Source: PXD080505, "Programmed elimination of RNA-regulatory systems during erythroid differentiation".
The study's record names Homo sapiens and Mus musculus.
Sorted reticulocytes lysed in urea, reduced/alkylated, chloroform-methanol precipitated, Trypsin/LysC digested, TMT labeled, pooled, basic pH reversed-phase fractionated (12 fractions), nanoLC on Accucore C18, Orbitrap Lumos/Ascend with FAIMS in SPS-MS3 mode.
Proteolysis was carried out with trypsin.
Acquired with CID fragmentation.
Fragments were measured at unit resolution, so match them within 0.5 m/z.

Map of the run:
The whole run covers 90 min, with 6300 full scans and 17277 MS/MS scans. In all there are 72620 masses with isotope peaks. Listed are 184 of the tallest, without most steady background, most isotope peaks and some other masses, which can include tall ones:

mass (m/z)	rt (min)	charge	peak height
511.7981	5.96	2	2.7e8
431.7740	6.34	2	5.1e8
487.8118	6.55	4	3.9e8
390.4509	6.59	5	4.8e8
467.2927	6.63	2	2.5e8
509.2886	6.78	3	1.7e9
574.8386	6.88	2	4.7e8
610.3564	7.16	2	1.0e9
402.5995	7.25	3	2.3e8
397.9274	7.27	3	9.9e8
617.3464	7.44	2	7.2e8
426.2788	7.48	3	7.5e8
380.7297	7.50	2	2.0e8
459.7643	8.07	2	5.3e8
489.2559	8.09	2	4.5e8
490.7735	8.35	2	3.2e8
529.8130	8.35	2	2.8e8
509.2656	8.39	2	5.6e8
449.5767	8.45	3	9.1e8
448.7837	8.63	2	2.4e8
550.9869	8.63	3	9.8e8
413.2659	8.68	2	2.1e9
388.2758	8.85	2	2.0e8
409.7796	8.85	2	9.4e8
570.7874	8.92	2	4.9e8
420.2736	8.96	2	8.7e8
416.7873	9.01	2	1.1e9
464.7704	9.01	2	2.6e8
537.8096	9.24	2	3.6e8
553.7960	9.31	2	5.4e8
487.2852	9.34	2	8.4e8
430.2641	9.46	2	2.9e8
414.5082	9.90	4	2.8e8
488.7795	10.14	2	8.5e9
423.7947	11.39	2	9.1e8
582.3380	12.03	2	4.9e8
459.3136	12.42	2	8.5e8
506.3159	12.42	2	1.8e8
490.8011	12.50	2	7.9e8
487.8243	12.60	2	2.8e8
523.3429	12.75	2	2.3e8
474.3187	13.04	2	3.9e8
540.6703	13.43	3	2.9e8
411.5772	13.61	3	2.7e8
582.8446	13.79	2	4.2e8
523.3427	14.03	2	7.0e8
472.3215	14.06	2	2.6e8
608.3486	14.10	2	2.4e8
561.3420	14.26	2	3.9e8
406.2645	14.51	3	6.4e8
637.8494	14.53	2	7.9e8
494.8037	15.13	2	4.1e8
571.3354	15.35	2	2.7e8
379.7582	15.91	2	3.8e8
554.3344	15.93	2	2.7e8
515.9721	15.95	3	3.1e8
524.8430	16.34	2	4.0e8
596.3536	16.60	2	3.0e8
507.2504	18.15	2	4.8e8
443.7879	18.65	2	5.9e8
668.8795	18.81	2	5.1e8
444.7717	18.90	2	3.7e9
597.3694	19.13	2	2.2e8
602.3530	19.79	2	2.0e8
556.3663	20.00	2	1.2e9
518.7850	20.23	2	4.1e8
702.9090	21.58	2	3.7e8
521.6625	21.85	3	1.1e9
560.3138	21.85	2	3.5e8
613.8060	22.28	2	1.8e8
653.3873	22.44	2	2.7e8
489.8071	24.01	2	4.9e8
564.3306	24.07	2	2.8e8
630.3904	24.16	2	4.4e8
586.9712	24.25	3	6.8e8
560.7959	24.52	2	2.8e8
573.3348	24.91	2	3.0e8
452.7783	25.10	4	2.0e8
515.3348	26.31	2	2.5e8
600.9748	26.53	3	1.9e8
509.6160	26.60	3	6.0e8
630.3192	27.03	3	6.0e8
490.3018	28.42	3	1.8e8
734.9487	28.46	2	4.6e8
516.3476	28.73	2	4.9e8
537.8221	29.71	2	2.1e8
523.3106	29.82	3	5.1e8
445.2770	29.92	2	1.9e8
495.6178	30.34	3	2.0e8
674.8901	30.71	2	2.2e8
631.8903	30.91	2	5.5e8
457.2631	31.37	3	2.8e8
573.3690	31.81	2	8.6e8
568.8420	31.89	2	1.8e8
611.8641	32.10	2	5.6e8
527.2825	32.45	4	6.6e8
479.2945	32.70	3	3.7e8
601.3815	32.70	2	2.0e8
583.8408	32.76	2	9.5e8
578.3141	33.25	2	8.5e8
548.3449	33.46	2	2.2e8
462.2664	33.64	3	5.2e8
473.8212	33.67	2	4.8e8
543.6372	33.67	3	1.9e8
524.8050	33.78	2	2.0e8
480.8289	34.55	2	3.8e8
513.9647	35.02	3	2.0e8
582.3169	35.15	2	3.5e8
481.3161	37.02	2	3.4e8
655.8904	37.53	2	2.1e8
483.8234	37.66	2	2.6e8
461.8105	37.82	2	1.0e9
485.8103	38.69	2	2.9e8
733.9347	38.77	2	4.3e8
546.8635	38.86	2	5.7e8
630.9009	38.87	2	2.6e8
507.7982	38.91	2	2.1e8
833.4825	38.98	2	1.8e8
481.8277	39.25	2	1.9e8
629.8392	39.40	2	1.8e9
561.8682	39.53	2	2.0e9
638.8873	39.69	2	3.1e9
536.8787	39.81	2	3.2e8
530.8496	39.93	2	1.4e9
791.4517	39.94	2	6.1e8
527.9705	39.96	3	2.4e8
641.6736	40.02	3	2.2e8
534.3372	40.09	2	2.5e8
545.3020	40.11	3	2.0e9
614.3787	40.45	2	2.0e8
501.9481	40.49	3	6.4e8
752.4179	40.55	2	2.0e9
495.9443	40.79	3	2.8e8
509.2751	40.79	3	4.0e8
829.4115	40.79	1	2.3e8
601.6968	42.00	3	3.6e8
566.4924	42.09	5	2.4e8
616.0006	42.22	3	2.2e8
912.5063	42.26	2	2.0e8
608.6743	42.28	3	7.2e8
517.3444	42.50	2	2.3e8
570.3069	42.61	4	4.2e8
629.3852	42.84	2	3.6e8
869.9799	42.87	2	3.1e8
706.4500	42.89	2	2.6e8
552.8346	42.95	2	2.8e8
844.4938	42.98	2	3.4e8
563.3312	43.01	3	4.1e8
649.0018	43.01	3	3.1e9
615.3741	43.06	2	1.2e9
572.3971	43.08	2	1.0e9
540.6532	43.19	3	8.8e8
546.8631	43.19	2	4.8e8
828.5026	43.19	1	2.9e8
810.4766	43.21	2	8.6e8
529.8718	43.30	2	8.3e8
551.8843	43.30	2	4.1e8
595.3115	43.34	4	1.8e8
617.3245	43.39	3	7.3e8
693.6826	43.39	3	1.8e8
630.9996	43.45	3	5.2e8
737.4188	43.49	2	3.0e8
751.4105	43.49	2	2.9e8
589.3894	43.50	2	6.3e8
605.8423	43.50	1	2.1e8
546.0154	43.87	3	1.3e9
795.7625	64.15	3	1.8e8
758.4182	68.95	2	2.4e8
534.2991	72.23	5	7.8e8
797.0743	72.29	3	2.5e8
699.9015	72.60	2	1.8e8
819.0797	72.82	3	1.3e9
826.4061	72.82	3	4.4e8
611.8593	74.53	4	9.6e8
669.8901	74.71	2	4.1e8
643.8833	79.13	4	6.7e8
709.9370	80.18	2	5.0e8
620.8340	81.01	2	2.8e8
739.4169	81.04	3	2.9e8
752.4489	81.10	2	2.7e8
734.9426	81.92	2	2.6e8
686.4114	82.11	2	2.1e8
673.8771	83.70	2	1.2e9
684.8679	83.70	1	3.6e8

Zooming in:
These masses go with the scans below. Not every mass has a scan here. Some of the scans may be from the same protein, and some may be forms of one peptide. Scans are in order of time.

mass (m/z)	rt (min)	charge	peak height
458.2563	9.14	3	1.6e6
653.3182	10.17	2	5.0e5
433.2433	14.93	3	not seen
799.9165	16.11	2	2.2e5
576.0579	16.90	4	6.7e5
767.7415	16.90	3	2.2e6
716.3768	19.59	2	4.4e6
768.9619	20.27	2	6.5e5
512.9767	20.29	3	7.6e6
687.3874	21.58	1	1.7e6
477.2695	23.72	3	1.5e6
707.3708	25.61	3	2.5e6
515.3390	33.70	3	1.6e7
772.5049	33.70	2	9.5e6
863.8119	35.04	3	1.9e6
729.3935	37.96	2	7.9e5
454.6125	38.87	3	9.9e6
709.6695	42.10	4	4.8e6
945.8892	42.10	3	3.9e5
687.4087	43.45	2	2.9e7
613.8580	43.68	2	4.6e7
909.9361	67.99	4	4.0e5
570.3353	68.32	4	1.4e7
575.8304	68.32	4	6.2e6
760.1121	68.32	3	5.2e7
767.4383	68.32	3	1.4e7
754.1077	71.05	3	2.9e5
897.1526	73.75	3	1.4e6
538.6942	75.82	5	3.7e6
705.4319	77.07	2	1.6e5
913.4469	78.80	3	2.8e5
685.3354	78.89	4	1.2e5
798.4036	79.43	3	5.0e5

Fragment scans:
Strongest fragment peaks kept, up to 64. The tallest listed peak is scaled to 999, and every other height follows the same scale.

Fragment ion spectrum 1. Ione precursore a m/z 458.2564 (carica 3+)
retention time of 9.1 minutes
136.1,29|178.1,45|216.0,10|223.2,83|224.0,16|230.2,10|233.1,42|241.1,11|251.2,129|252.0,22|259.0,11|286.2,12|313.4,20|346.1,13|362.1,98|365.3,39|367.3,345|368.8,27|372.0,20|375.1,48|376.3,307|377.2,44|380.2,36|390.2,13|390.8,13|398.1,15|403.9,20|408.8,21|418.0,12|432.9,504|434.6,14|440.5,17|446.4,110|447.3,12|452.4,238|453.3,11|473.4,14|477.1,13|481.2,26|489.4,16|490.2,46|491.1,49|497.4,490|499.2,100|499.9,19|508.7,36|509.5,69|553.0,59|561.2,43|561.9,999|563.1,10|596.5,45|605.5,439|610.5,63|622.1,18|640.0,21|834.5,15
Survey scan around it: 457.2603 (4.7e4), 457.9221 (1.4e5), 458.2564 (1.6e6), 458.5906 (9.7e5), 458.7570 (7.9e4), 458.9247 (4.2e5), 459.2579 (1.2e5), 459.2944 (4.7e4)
Explained peaks: y1 376.3, y2(2+) 367.3, y3(2+) 432.9, y4(2+) 497.4, y5(2+) 561.9, y5(3+) 375.1, y6(2+) 605.5, b2 251.2, b3 380.2, b6(2+) 499.2, y5-18(2+) 553.0, y6-18(2+) 596.5, b2-18 233.1, b3-18 362.1, a2 223.2, precursor-18(3+) 452.4, y1 isotope 377.2
Peptide call: YSEEMK(+229.16)K(+229.16) (prob. 0.99)
Protein: Transcriptional activator protein Pur-alpha (Pura, P42669)

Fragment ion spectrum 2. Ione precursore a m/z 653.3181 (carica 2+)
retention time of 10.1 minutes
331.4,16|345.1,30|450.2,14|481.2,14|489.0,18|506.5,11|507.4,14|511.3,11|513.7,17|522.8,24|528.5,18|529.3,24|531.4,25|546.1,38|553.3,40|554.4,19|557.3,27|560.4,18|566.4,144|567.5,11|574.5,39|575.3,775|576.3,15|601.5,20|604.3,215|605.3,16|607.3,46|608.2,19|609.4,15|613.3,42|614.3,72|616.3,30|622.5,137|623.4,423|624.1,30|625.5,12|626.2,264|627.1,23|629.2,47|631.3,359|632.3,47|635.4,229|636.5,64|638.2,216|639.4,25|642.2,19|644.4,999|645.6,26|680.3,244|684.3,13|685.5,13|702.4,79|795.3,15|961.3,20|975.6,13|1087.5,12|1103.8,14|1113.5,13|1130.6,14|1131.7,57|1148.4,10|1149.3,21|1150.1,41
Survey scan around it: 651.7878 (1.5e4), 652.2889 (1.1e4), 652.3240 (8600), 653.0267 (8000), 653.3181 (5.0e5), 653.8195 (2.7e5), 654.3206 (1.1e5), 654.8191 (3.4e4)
Explained peaks: y6 680.3, b4 626.2, b9 1131.7, y3-18 345.1, y5-18 531.4, precursor-18(2+) 644.4, b4 isotope 627.1
Peptide call: (+229.16)-TASDMVSTSR with a sodium ion in place of a proton (+21.982 Da); the site is not settled (prob. 0.90)
Protein: 26S proteasome non-ATPase regulatory subunit 12 (Psmd12, Q9D8W5)

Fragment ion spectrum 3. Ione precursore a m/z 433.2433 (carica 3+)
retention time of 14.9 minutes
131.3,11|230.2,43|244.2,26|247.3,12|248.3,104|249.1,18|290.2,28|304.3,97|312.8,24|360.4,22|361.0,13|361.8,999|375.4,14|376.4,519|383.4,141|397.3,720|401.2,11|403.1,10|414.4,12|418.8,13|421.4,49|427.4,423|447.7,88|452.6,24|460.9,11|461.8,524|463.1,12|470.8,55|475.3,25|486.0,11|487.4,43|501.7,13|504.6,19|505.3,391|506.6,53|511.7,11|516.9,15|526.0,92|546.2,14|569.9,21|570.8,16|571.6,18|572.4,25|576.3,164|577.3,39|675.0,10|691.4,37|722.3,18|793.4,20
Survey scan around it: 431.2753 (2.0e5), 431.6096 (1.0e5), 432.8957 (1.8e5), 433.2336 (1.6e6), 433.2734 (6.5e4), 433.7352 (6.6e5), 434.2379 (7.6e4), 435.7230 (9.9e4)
Explained peaks: y1 376.4, y6(2+) 470.8, b7(2+) 461.8, y5(2+) or b6(2+) 397.3, y2 or b3 505.3, precursor-18(3+) 427.4
Peptide call: (+229.16)-GAFSNSEK(+229.16) (prob. 0.90)
Protein: Neuroepithelial cell-transforming gene 1 protein (NET1, Q7Z628, Homo sapiens)

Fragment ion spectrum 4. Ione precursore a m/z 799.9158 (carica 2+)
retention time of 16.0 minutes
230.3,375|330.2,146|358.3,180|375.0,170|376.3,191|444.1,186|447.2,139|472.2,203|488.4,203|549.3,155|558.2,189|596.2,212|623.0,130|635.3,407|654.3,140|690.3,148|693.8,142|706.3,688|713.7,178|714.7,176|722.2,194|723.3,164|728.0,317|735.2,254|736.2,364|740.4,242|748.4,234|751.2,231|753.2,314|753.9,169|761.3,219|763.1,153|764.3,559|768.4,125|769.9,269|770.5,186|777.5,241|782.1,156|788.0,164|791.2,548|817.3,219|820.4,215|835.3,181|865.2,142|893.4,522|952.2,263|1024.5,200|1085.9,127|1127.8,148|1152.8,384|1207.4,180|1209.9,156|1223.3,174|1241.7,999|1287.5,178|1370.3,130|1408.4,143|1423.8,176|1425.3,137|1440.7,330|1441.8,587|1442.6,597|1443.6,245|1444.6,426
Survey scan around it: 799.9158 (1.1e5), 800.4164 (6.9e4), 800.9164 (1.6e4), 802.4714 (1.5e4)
Explained peaks: y1 376.3, y2 447.2, y4 706.3, y5 835.3, y7 1127.8, y8 1241.7, b2 472.2, b3 635.3, b4 764.3, b5 893.4, b6 1024.5, a1 330.2, a2 444.1, b1 or y1-18 358.3, precursor-18(2+) 791.2
Peptide call: (+229.16)-QNYEEMQAK(+229.16) (prob. 0.99)
Protein: DNA-directed RNA polymerase II subunit GRINL1A (Polr2m, Q6P6I6)

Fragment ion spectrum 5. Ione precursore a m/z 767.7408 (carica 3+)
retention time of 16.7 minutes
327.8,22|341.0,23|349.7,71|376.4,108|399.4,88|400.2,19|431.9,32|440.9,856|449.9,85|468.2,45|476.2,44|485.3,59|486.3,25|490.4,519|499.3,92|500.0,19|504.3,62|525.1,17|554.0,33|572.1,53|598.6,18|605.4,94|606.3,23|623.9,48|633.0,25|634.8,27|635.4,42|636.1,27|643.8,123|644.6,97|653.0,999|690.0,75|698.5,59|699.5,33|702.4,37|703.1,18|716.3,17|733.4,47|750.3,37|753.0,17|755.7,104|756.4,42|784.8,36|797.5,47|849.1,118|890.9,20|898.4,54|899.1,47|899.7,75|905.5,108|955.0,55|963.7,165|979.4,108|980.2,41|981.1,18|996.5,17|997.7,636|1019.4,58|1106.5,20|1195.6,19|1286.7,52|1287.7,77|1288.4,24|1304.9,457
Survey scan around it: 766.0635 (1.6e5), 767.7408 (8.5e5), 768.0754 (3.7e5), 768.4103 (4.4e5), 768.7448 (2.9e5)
Explained peaks: y1 376.4, y2 504.3, y3 605.4, y4 733.4, y6 905.5, y8 1106.5, y8(2+) 554.0, y10 1304.9, y10(2+) 653.0, y11(2+) 702.4, b2 468.2, b4 698.5, b4(2+) 349.7, b5 797.5, b5(2+) 399.4, b6 898.4, b6(2+) 449.9, b7 997.7, b7(2+) 499.3, b14(2+) 849.1, b15(2+) 899.7, b16(2+) 963.7, y10-18 1286.7, y10-18(2+) 643.8, b7-18 979.4, b7-18(2+) 490.4, y3 isotope 606.3, b4 isotope 699.5
Peptide call: (+229.16)-THTEVTVPTSNGDQTQK(+229.16) (prob. 0.99)
Protein: Protein 4.1 (Epb41, P48193)

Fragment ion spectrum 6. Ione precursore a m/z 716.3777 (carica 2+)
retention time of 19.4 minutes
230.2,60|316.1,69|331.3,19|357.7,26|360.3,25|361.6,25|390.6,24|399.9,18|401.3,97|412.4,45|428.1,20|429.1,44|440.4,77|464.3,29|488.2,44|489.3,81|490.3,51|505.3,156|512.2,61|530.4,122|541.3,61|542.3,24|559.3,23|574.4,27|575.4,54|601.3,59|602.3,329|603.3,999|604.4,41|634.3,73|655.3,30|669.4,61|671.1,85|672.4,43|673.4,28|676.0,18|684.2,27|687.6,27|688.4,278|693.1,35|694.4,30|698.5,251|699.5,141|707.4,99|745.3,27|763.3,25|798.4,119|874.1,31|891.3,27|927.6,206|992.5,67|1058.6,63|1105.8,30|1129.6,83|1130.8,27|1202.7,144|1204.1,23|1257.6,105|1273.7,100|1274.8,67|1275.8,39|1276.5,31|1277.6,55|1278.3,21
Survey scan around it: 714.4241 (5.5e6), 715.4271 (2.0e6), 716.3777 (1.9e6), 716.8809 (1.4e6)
Explained peaks: y4 505.3, y5 634.3, y8 992.5, b2 440.4, b3 541.3, b4 669.4, b5 798.4, b6 927.6, b7 1058.6, b8 1129.6, b9 1257.6, a2 412.4, precursor-18(2+) 707.4, b3 isotope 542.3, b8 isotope 1130.8
Peptide call: (+229.16)-PLTQEEMAQR (prob. 0.99)
Protein: Elongation factor-like GTPase 1 (Efl1, Q8C0D5)

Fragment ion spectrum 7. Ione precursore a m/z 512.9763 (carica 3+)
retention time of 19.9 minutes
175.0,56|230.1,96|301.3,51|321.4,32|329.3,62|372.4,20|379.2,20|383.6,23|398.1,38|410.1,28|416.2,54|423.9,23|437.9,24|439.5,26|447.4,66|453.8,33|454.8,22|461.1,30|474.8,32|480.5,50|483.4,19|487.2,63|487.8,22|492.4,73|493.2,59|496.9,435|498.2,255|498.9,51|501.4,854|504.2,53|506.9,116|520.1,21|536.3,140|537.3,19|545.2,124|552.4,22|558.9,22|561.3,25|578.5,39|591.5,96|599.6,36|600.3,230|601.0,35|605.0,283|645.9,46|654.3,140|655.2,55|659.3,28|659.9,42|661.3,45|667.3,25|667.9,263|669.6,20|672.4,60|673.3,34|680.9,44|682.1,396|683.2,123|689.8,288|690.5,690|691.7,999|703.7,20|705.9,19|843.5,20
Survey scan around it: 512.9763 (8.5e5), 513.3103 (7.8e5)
Explained peaks: y1 175.0, y4 536.3, y5(2+) 447.4, y6(2+) 496.9, y7(2+) 561.3, y8(2+) 605.0, b1 329.3, b2 416.2, b3 545.2, b5(2+) 501.4, b7(2+) 600.3, b8(2+) 682.1, b7-18(2+) 591.5, precursor-18(3+) 506.9, y4 isotope 537.3
Peptide call: (+229.16)-VSEVK(+229.16)PTYR (prob. 0.99)
Protein: Transcriptional activator protein Pur-alpha (Pura, P42669)

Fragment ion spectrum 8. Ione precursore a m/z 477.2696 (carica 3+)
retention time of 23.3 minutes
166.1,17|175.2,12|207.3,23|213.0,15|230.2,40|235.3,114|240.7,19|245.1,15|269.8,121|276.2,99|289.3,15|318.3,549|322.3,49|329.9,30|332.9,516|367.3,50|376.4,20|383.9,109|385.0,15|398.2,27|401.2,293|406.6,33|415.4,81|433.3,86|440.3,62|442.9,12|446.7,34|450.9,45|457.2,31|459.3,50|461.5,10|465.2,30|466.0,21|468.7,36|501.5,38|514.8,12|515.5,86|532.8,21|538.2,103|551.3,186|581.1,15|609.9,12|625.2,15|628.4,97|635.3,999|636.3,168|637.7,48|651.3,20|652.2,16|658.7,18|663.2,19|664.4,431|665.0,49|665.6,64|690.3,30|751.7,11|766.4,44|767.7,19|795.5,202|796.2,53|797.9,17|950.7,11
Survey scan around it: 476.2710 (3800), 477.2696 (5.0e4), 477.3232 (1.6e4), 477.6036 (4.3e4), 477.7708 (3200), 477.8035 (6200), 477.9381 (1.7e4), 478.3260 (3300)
Explained peaks: y3 401.2, y4 538.2, y4(2+) 269.8, y5 635.3, y5(2+) 318.3, y6 766.4, y6(2+) 383.9, y7(2+) 440.3, b1 367.3, b3 551.3, b3(2+) 276.2, b4 664.4, b4(2+) 332.9, b5 795.5, b5(2+) 398.2, b6(2+) 446.7, b7(2+) 515.5, b9(2+) 628.4, y5 isotope 636.3
Peptide call: (+229.16)-HLALMPHPER (prob. 0.99)
Protein: Phosphoribosylformylglycinamidine synthase (Pfas, Q5SUR0)

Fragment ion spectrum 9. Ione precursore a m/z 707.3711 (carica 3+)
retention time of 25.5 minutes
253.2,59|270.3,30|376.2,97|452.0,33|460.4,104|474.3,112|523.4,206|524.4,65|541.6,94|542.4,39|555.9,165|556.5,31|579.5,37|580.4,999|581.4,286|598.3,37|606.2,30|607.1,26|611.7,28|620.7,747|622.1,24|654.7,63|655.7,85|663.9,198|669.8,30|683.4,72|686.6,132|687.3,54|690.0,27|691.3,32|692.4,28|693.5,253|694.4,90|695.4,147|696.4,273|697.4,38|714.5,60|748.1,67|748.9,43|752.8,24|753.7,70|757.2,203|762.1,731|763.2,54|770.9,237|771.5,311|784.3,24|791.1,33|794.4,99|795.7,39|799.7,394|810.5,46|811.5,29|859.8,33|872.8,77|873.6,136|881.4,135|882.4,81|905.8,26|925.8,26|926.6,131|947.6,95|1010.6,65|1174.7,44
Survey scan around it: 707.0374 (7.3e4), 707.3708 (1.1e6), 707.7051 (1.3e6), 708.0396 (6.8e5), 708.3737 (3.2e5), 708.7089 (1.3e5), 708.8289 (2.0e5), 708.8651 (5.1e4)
Explained peaks: y1 376.2, y2 523.4, y3 580.4, y4 693.5, y5 794.4, y6 881.4, y7 1010.6, y11(2+) 784.3, b2 270.3, b7 810.5, b8 947.6, b8(2+) 474.3, b9(2+) 555.9, b10(2+) 620.7, b11(2+) 663.9, b12(2+) 714.5, b13(2+) 770.9, b14(2+) 799.7, b15(2+) 872.8, b13-18(2+) 762.1, y9(2+) or b11-17(2+) 655.7, y2 isotope 524.4, y3 isotope 581.4, y4 isotope 694.4, b7 isotope 811.5, y6 isotope 882.4
Peptide call: IRPGEQEHYESTIGFK(+229.16) (prob. 0.99)
Protein: Protein 4.1 (Epb41, P48193)

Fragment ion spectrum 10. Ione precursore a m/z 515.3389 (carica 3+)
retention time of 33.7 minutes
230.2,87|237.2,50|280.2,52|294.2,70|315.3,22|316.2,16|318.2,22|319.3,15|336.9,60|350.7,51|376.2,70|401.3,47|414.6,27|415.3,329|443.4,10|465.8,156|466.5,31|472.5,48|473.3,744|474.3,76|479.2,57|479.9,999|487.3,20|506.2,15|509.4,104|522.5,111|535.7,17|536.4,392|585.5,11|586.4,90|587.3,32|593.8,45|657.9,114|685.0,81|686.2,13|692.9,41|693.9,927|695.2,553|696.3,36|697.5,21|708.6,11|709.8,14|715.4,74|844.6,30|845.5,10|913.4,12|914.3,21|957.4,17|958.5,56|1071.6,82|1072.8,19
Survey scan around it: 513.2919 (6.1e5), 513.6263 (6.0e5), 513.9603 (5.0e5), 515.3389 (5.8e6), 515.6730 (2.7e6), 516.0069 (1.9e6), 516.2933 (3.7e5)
Explained peaks: y1 376.2, y2 473.3, y2(2+) 237.2, y3 586.4, y4 715.4, y5 844.6, y6(2+) 479.2, b2(2+) 350.7, b3(2+) 415.3, b4 958.5, b4(2+) 479.9, b5 1071.6, b5(2+) 536.4, precursor-18(3+) 509.4, y2 isotope 474.3, y5 isotope 845.5, b5 isotope 1072.8
Peptide call: (+229.16)-K(+229.16)LEEIPK(+229.16) (prob. 0.99)
Protein: 26S proteasome non-ATPase regulatory subunit 12 (Psmd12, Q9D8W5)

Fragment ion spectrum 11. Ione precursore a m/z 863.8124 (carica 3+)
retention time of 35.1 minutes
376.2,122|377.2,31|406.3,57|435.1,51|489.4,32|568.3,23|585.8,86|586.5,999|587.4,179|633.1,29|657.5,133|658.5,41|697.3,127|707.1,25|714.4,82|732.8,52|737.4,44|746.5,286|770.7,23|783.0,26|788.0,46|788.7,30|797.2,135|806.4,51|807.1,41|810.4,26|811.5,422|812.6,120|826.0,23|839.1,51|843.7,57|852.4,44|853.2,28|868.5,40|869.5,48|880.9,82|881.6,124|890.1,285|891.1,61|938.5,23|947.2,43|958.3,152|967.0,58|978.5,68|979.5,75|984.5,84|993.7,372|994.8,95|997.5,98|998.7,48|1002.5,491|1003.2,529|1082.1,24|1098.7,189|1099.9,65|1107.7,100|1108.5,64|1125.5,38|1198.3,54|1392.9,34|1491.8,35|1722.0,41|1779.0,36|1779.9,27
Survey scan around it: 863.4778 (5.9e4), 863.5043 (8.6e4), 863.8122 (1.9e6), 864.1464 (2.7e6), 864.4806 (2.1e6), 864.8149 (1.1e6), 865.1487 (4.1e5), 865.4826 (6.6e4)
Explained peaks: y1 376.2, y2 489.4, y3 586.5, y4 657.5, y5 714.4, y6 811.5, y6(2+) 406.3, y7 868.5, y8 997.5, y9 1098.7, y12(2+) 707.1, y14(2+) 806.4, y17(2+) 947.2, b10 978.5, b13(2+) 633.1, b15 1491.8, b15(2+) 746.5, b16(2+) 797.2, b18(2+) 890.1, b20(2+) 967.0, b21(2+) 1002.5, b23(2+) 1107.7, y3-18 568.3, y8-18 979.5, b15-18(2+) 737.4, b16-18(2+) 788.0, b17-18(2+) 852.4, b18-18(2+) 880.9, b21-18(2+) 993.7, b7 or b14(2+) 697.3, b20-18(2+) or b20-17(2+) 958.3, y1 isotope 377.2, y3 isotope 587.4, y4 isotope 658.5, y6 isotope 812.6, y8 isotope 998.7
Peptide call: SPRPTSAPAIAQSQVTEGPGAPIK(+229.16) (prob. 0.99)
Protein: Protein 4.1 (Epb41, P48193)

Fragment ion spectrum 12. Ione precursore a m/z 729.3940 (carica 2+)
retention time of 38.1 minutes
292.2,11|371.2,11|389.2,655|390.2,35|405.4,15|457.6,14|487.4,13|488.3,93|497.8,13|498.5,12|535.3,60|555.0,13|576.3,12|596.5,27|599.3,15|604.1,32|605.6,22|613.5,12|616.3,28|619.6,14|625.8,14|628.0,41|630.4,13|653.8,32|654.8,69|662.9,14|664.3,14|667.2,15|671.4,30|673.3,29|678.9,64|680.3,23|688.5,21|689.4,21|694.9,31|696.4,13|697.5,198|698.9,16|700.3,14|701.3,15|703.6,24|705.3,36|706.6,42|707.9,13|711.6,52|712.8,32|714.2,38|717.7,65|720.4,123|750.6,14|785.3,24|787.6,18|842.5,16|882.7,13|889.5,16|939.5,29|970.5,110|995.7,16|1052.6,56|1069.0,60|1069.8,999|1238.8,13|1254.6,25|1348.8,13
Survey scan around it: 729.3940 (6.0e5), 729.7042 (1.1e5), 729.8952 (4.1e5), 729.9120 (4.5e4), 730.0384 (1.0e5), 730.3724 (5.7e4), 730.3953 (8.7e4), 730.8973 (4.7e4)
Explained peaks: y4 389.2, y5 488.3, y6 616.3, y7 673.3, b4 671.4, b5 785.3, b7 970.5, b8 1069.8, b8-17 1052.6, precursor-18(2+) 720.4, y4 isotope 390.2
Peptide call: (+229.16)-TLNINGQVPTGD (prob. 0.99)
Protein: Protein 4.1 (Epb41, P48193)

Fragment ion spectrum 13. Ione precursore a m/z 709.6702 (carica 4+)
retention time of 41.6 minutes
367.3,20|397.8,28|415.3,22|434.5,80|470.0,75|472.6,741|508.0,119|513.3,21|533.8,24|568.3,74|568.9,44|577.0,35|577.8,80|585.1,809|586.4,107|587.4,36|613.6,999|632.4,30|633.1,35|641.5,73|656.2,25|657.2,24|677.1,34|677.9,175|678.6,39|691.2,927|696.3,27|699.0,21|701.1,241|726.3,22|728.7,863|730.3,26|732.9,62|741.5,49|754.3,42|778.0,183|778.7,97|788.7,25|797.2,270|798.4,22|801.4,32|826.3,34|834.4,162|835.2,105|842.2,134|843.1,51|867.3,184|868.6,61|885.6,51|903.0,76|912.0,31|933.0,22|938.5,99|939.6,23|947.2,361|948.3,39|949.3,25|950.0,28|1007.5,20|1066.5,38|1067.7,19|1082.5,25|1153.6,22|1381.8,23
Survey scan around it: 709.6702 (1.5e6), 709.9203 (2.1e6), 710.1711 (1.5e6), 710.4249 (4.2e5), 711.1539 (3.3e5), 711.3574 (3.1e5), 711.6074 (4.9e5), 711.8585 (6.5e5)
Explained peaks: y2(2+) 367.3, y4(2+) 472.6, y5(2+) 508.0, y7(2+) 585.1, y8(2+) 613.6, y9(2+) 677.9, y10(2+) 728.7, y11(2+) 778.0, y12(2+) 842.2, y13(2+) 885.6, b4 586.4, b6 754.3, b7 867.3, b8 938.5, b9 1066.5, b10 1153.6, b11(2+) 641.5, b12(2+) 691.2, b13(2+) 741.5, b15(2+) 834.4, b18(2+) 947.2, b4-18 568.3, b4 isotope 587.4, b8 isotope 939.6
Peptide call: (+229.16)-PTSAPAIAQSQVTEGPGAPIK(+229.16)K(+229.16) (prob. 0.99)
Protein: Protein 4.1 (Epb41, P48193)

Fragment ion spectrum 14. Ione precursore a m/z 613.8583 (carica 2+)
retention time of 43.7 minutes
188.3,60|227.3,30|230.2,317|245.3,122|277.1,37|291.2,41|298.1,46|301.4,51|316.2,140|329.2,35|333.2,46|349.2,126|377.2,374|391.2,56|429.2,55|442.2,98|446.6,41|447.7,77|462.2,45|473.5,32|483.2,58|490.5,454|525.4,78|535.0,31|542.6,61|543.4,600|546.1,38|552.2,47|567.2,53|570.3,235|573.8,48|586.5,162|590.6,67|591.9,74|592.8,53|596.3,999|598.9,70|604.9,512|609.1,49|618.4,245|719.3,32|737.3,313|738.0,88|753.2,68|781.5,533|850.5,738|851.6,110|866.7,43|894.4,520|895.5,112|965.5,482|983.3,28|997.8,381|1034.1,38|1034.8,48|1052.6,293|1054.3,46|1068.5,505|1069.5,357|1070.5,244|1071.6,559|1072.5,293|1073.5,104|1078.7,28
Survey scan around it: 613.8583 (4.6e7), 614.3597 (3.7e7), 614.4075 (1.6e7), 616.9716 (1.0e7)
Explained peaks: y3 333.2, y6 737.3, y7 850.5, b1 377.2, b2 490.5, b3 618.4, b4 781.5, b5 894.4, b6 965.5, b7 1052.6, y3-17 316.2, y4-17 429.2, y6-18 719.3, a1 349.2, a2 462.2, precursor-18(2+) 604.9, y7 isotope 851.6, b5 isotope 895.5
Peptide call: (+229.16)-FIQYLASR (prob. 0.99)
Protein: Phosphatidylinositol-binding clathrin assembly protein (Picalm, Q7M6Y3) (or a close relative)

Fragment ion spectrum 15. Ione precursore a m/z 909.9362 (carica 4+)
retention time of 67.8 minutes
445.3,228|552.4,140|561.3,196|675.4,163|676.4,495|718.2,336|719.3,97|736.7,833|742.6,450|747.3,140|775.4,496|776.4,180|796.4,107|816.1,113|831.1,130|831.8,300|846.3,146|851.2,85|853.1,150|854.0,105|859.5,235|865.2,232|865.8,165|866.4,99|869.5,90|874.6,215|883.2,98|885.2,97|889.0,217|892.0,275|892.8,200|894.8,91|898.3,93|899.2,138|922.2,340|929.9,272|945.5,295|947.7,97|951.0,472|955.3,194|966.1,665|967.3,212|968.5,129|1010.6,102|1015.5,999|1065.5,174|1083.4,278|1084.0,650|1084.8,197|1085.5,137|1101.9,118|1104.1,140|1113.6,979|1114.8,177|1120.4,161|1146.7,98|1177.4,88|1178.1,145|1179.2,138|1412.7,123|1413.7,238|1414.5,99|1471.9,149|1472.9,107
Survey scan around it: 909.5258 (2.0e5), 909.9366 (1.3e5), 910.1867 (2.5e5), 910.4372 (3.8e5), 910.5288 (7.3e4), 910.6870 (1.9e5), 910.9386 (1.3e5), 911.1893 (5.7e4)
Explained peaks: none made
Peptide call: unidentified

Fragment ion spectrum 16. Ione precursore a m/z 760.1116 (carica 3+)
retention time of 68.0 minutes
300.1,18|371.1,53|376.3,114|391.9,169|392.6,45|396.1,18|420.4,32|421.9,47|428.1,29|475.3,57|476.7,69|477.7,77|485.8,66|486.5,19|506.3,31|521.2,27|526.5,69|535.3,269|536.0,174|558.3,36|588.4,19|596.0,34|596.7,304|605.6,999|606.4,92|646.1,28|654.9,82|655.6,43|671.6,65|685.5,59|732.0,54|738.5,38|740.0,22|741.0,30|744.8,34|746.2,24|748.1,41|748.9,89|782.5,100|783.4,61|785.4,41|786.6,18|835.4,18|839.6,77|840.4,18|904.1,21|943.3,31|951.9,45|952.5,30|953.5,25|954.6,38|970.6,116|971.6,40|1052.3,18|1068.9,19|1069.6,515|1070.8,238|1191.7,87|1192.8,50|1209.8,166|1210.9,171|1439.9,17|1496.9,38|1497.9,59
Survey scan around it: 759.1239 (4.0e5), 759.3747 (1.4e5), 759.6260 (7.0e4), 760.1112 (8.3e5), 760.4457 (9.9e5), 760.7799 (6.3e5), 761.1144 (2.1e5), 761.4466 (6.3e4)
Relative to scan 12, this peptide measures about 820.54 Da heavier. Recurring here: that scan's b5, b7 and b8. Shifted by that mass: scan 12's y4 to 1209.8 (y10 here).
Explained peaks: y1 376.3, y2 475.3, y4 685.5, y5 782.5, y5(2+) 391.9, y6 839.6, y6(2+) 420.4, y7 954.6, y8(2+) 506.3, y10 1209.8, y10(2+) 605.6, y11(2+) 654.9, b3 558.3, b5 785.4, b7 970.6, b8 1069.6, b8(2+) 535.3, b12 1439.9, b13 1496.9, b13(2+) 748.9, y10-18 1191.7, y13-18(2+) 738.5, b13-18(2+) 740.0, y10-18(2+) or y10-17(2+) 596.7, y5 isotope 783.4, b5 isotope 786.6, y6 isotope 840.4, b7 isotope 971.6, b8 isotope 1070.8, y10-18 isotope 1192.8
Peptide call: (+229.16)-TLNINGQVPTGDGPPLVK(+229.16) (prob. 0.99)
Protein: Protein 4.1 (Epb41, P48193)

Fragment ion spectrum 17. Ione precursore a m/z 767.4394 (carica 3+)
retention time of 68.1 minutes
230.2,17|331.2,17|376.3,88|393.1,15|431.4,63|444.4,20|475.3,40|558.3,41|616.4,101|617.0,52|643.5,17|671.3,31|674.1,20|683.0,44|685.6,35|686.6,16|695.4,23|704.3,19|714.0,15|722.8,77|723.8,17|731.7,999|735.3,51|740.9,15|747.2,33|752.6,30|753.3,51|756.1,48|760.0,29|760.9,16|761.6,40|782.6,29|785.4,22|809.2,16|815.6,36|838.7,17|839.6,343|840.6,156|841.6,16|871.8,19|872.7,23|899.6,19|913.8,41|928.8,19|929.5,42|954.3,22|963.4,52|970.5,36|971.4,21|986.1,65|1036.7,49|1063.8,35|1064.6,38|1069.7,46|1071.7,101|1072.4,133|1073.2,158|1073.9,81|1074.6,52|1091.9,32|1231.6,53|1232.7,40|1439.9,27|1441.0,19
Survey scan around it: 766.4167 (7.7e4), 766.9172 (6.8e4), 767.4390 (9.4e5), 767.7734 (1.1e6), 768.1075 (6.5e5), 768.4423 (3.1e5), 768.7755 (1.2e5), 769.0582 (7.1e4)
Compared with scan 16, this peptide measures about 21.98 Da heavier. The peaks in common include that scan's b5, b7, b8, y1, y2, y4, y5 and y6. Moved by the same mass, divided by the ion's charge: that scan's b13(2+) to 760.0, y10 to 1231.6, y10(2+) to 616.4.
Explained peaks: y1 376.3, y2 475.3, y4 685.6, y5 782.6, y6 839.6, y10 1231.6, y10(2+) 616.4, y14(2+) 815.6, b1 331.2, b3 558.3, b4 671.3, b5 785.4, b7 970.5, b8 1069.7, b12(2+) 731.7, b13(2+) 760.0, y4 isotope 686.6, y6 isotope 840.6, b7 isotope 971.4, y10 isotope 1232.7
Peptide call: (+229.16)-TLNINGQVPTGDGPPLVK(+229.16) with a sodium ion in place of a proton (+21.982 Da) (unlocalised) (prob. 0.90)
Protein: Protein 4.1 (Epb41, P48193)

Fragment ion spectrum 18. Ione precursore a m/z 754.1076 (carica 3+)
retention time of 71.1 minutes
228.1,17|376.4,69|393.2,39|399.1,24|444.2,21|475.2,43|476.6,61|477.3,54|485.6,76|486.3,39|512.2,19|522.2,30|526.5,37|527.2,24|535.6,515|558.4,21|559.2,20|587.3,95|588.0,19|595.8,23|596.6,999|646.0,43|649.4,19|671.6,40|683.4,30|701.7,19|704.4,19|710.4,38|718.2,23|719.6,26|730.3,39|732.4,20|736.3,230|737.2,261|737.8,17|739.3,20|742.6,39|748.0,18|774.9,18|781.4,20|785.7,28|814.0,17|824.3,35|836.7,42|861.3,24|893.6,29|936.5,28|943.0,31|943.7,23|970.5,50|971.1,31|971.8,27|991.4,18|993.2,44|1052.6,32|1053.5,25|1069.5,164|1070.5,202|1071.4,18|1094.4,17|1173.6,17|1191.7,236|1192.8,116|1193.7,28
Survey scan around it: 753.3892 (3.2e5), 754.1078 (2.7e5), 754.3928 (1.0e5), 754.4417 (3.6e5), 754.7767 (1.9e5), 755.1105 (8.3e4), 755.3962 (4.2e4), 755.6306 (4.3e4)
Against scan 16, the neutral mass is about 18.01 Da lighter. Shared peaks include scan 16's b3, b7, b8, b8(2+) and y2. Moved by the same mass, divided by the ion's charge: that scan's y7 to 936.5, y10 to 1191.7, y10(2+) to 596.6, y11(2+) to 646.0.
Explained peaks: y2 475.2, y7 936.5, y10 1191.7, y10(2+) 596.6, y11(2+) 646.0, b2 444.2, b3 558.4, b7 970.5, b8 1069.5, b8(2+) 535.6, b16(2+) 893.6, b17(2+) 943.0, y10-18(2+) 587.3, y10 isotope 1192.8
Peptide call: (+229.16)-TLNINGQVPTGD(-18.01)GPPLVK(+229.16) (prob. 0.65) / (+229.16)-TLNINGQVPT(-18.01)GDGPPLVK(+229.16) (prob. 0.20) / other (prob. 0.15)
Protein: Protein 4.1 (Epb41, P48193)

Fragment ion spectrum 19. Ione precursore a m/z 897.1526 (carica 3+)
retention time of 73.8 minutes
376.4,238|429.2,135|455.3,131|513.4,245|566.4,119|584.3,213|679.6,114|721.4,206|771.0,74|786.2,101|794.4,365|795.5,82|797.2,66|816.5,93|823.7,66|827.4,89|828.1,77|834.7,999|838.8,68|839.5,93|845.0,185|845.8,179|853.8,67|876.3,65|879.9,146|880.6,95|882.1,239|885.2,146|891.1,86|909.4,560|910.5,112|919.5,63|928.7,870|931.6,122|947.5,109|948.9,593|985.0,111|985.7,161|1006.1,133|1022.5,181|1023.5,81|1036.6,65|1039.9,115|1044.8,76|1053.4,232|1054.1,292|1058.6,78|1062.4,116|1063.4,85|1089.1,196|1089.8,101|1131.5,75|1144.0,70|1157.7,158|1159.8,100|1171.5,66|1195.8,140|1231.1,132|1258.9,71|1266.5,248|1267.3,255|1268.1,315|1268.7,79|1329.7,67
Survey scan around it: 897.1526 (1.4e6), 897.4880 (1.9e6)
Explained peaks: none made
Peptide call: none found

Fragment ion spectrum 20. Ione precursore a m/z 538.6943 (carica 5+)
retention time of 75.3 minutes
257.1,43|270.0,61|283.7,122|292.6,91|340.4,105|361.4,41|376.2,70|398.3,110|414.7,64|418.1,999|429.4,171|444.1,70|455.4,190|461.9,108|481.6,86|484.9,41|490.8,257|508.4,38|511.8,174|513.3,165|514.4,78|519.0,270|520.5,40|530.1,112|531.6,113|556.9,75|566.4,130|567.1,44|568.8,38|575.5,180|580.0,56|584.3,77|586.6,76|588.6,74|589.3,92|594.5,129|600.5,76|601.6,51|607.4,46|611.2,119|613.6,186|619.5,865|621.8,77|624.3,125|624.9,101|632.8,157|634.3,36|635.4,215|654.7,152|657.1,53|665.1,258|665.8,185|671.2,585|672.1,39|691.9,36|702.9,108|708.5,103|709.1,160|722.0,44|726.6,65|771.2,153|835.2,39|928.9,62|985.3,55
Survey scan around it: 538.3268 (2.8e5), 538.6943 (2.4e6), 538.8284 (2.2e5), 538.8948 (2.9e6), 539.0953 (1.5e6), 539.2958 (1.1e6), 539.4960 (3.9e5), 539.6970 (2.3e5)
Explained peaks: none made
Peptide call: none found

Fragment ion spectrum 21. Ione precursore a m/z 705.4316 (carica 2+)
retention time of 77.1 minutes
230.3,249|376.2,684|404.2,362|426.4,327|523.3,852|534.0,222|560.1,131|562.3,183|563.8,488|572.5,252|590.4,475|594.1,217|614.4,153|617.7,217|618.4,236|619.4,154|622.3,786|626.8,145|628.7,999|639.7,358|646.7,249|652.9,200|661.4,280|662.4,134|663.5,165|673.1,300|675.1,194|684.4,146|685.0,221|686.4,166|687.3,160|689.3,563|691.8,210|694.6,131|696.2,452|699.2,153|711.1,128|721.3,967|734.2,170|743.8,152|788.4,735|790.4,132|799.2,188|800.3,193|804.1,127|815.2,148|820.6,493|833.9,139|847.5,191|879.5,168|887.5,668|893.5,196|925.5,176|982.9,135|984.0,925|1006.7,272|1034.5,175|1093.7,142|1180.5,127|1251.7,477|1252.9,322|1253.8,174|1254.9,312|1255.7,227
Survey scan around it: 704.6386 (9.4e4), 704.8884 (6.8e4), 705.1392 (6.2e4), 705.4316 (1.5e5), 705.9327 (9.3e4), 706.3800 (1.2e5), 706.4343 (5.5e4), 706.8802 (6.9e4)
Explained peaks: y2 523.3, y3 622.3, y4 721.3, y5 820.6, y6 1006.7, y7 1093.7, b2 404.2, b3 590.4, b4 689.3, b5 788.4, b6 887.5, b7 1034.5, a3 562.3, y1 or a2 376.2, precursor-18(2+) 696.2
Peptide call: (+229.16)-SSWVVVFK(+229.16) (prob. 0.99)
Protein: Phosphatidylinositol-binding clathrin assembly protein (Picalm, Q7M6Y3) (or a close relative)

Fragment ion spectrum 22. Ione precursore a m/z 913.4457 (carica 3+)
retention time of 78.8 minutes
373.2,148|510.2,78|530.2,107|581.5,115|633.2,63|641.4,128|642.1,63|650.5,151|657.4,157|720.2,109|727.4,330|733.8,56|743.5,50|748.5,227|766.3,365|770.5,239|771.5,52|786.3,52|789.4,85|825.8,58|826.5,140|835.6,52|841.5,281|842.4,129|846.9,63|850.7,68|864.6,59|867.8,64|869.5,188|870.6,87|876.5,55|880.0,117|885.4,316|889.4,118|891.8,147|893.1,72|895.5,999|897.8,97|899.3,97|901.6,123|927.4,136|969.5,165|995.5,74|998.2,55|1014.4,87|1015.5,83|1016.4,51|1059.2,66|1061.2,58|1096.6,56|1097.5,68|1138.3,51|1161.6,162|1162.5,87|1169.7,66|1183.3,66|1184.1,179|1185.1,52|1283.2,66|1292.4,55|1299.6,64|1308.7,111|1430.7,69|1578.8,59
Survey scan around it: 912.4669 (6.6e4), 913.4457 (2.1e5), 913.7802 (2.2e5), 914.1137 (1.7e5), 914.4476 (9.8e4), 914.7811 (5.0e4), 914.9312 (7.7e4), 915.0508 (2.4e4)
Explained peaks: y3 373.2, y4 510.2, y6 727.4, y8 927.4, y9 1014.4, y10 1161.6, y10(2+) 581.5, y11 1308.7, y12(2+) 720.2, y15(2+) 885.4, b4 657.4, b5 770.5, b6 841.5, b7 969.5, b10 1299.6, b10(2+) 650.5, b11 1430.7, b12(2+) 789.4, y15-18(2+) 876.5, y19-18(2+) 1096.6, y7 or y14-17(2+) 826.5, b5 isotope 771.5, b6 isotope 842.4, y10 isotope 1162.5
Peptide call: (+229.16)-DALQLAQTNDMFFSTVGC(+57.02)HPTR (prob. 0.99)
Protein: Deoxyribonuclease TATDN1 (Tatdn1, Q6P8M1)

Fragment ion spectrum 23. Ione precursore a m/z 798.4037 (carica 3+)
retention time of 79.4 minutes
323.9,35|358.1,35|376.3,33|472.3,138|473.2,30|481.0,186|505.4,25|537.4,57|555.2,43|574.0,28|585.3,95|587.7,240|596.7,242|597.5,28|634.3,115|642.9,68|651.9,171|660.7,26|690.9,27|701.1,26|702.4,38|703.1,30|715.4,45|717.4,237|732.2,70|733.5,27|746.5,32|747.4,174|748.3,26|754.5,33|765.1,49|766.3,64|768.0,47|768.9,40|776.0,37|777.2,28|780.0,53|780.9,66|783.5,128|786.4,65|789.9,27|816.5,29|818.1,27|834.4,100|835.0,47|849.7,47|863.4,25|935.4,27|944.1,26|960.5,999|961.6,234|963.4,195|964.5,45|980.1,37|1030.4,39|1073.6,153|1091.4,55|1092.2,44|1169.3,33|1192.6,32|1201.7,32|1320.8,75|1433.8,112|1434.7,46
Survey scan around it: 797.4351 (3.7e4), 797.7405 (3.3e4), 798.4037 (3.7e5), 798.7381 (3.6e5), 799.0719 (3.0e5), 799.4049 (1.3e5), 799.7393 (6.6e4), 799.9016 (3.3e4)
Explained peaks: y3 472.3, y4 585.3, y5 732.2, y6 863.4, y7 960.5, y7(2+) 481.0, y8(2+) 537.4, y9 1201.7, b1 358.1, b2 505.4, b3 634.3, b4 747.4, b5 834.4, b6 963.4, b7 1091.4, b8 1192.6, b8(2+) 596.7, b9 1320.8, b10 1433.8, b10(2+) 717.4, b5-18 816.5, b8-18(2+) or y14(3+) 587.7, y10(2+) or b9-18(2+) 651.9, y8 or b7-18 1073.6, y3 isotope 473.2, b4 isotope 748.3, b6 isotope 964.5, b10 isotope 1434.7
Peptide call: (+229.16)-QFELSEQTQLPMFLHC(+57.02)R (prob. 0.99)
Protein: Deoxyribonuclease TATDN1 (Tatdn1, Q6P8M1)

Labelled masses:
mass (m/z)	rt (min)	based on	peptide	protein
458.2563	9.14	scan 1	YSEEMK(+229.16)K(+229.16)	Pura
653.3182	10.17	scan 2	(+229.16)-TASDMVSTSR with a sodium ion in place of a proton (+21.982 Da) (unlocalised)	Psmd12
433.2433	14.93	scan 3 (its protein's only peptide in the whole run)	(+229.16)-GAFSNSEK(+229.16)	NET1 (rests on one peptide)
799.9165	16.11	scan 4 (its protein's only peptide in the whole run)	(+229.16)-QNYEEMQAK(+229.16)	Polr2m (rests on one peptide)
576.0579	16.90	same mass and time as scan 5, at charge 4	(+229.16)-THTEVTVPTSNGDQTQK(+229.16)	Epb41
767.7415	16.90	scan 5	(+229.16)-THTEVTVPTSNGDQTQK(+229.16)	Epb41
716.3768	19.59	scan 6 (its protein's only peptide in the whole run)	(+229.16)-PLTQEEMAQR	Efl1 (rests on one peptide)
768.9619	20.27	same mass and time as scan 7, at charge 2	(+229.16)-VSEVK(+229.16)PTYR	Pura
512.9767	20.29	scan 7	(+229.16)-VSEVK(+229.16)PTYR	Pura
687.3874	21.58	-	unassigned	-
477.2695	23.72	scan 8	(+229.16)-HLALMPHPER	Pfas
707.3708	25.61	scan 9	IRPGEQEHYESTIGFK(+229.16)	Epb41
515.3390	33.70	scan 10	(+229.16)-K(+229.16)LEEIPK(+229.16)	Psmd12
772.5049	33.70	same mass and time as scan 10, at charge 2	(+229.16)-K(+229.16)LEEIPK(+229.16)	Psmd12
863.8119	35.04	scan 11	SPRPTSAPAIAQSQVTEGPGAPIK(+229.16)	Epb41
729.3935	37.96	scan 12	(+229.16)-TLNINGQVPTGD	Epb41
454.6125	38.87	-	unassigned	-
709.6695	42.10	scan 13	(+229.16)-PTSAPAIAQSQVTEGPGAPIK(+229.16)K(+229.16)	Epb41
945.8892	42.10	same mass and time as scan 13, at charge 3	(+229.16)-PTSAPAIAQSQVTEGPGAPIK(+229.16)K(+229.16)	Epb41
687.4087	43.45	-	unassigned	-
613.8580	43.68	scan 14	(+229.16)-FIQYLASR	Picalm (or a close relative)
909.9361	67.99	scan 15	unassigned	-
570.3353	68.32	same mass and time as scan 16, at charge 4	(+229.16)-TLNINGQVPTGDGPPLVK(+229.16)	Epb41
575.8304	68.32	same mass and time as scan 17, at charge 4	(+229.16)-TLNINGQVPTGDGPPLVK(+229.16) with a sodium ion in place of a proton (+21.982 Da) (unlocalised)	Epb41
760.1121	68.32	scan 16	(+229.16)-TLNINGQVPTGDGPPLVK(+229.16)	Epb41
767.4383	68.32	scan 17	(+229.16)-TLNINGQVPTGDGPPLVK(+229.16) with a sodium ion in place of a proton (+21.982 Da); the site is not settled	Epb41
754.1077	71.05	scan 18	(+229.16)-TLNINGQVPTGD(-18.01)GPPLVK(+229.16) (site uncertain)	Epb41
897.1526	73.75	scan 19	unassigned	-
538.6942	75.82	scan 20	unassigned	-
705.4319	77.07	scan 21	(+229.16)-SSWVVVFK(+229.16)	Picalm (or a close relative)
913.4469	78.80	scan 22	(+229.16)-DALQLAQTNDMFFSTVGC(+57.02)HPTR	Tatdn1
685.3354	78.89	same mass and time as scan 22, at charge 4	(+229.16)-DALQLAQTNDMFFSTVGC(+57.02)HPTR	Tatdn1
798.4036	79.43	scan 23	(+229.16)-QFELSEQTQLPMFLHC(+57.02)R	Tatdn1

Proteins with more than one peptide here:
- Scans 1 and 7: 2 peptides of Transcriptional activator protein Pur-alpha (Pura, P42669). These scans cover residues 245-253 and 273-279 of its 321 residues.
- Scans 2 and 10: 2 peptides of 26S proteasome non-ATPase regulatory subunit 12 (Psmd12, Q9D8W5). These scans cover residues 56-65 and 295-301 of its 456 residues.
- Scans 5, 9, 11, 12, 13, 16, 17 and 18: 6 peptides of Protein 4.1 (Epb41, P48193). These scans cover residues 452-467, 556-580, 613-629 and 710-727 of its 858 residues.
- Scans 14 and 21: 2 peptides of Phosphatidylinositol-binding clathrin assembly protein (Picalm, Q7M6Y3). These scans cover residues 70-77 and 93-100 of its 660 residues. Each could also come from a close relative.
- Scans 22 and 23: 2 peptides of Deoxyribonuclease TATDN1 (Tatdn1, Q6P8M1). These scans cover residues 59-80 and 135-151 of its 295 residues.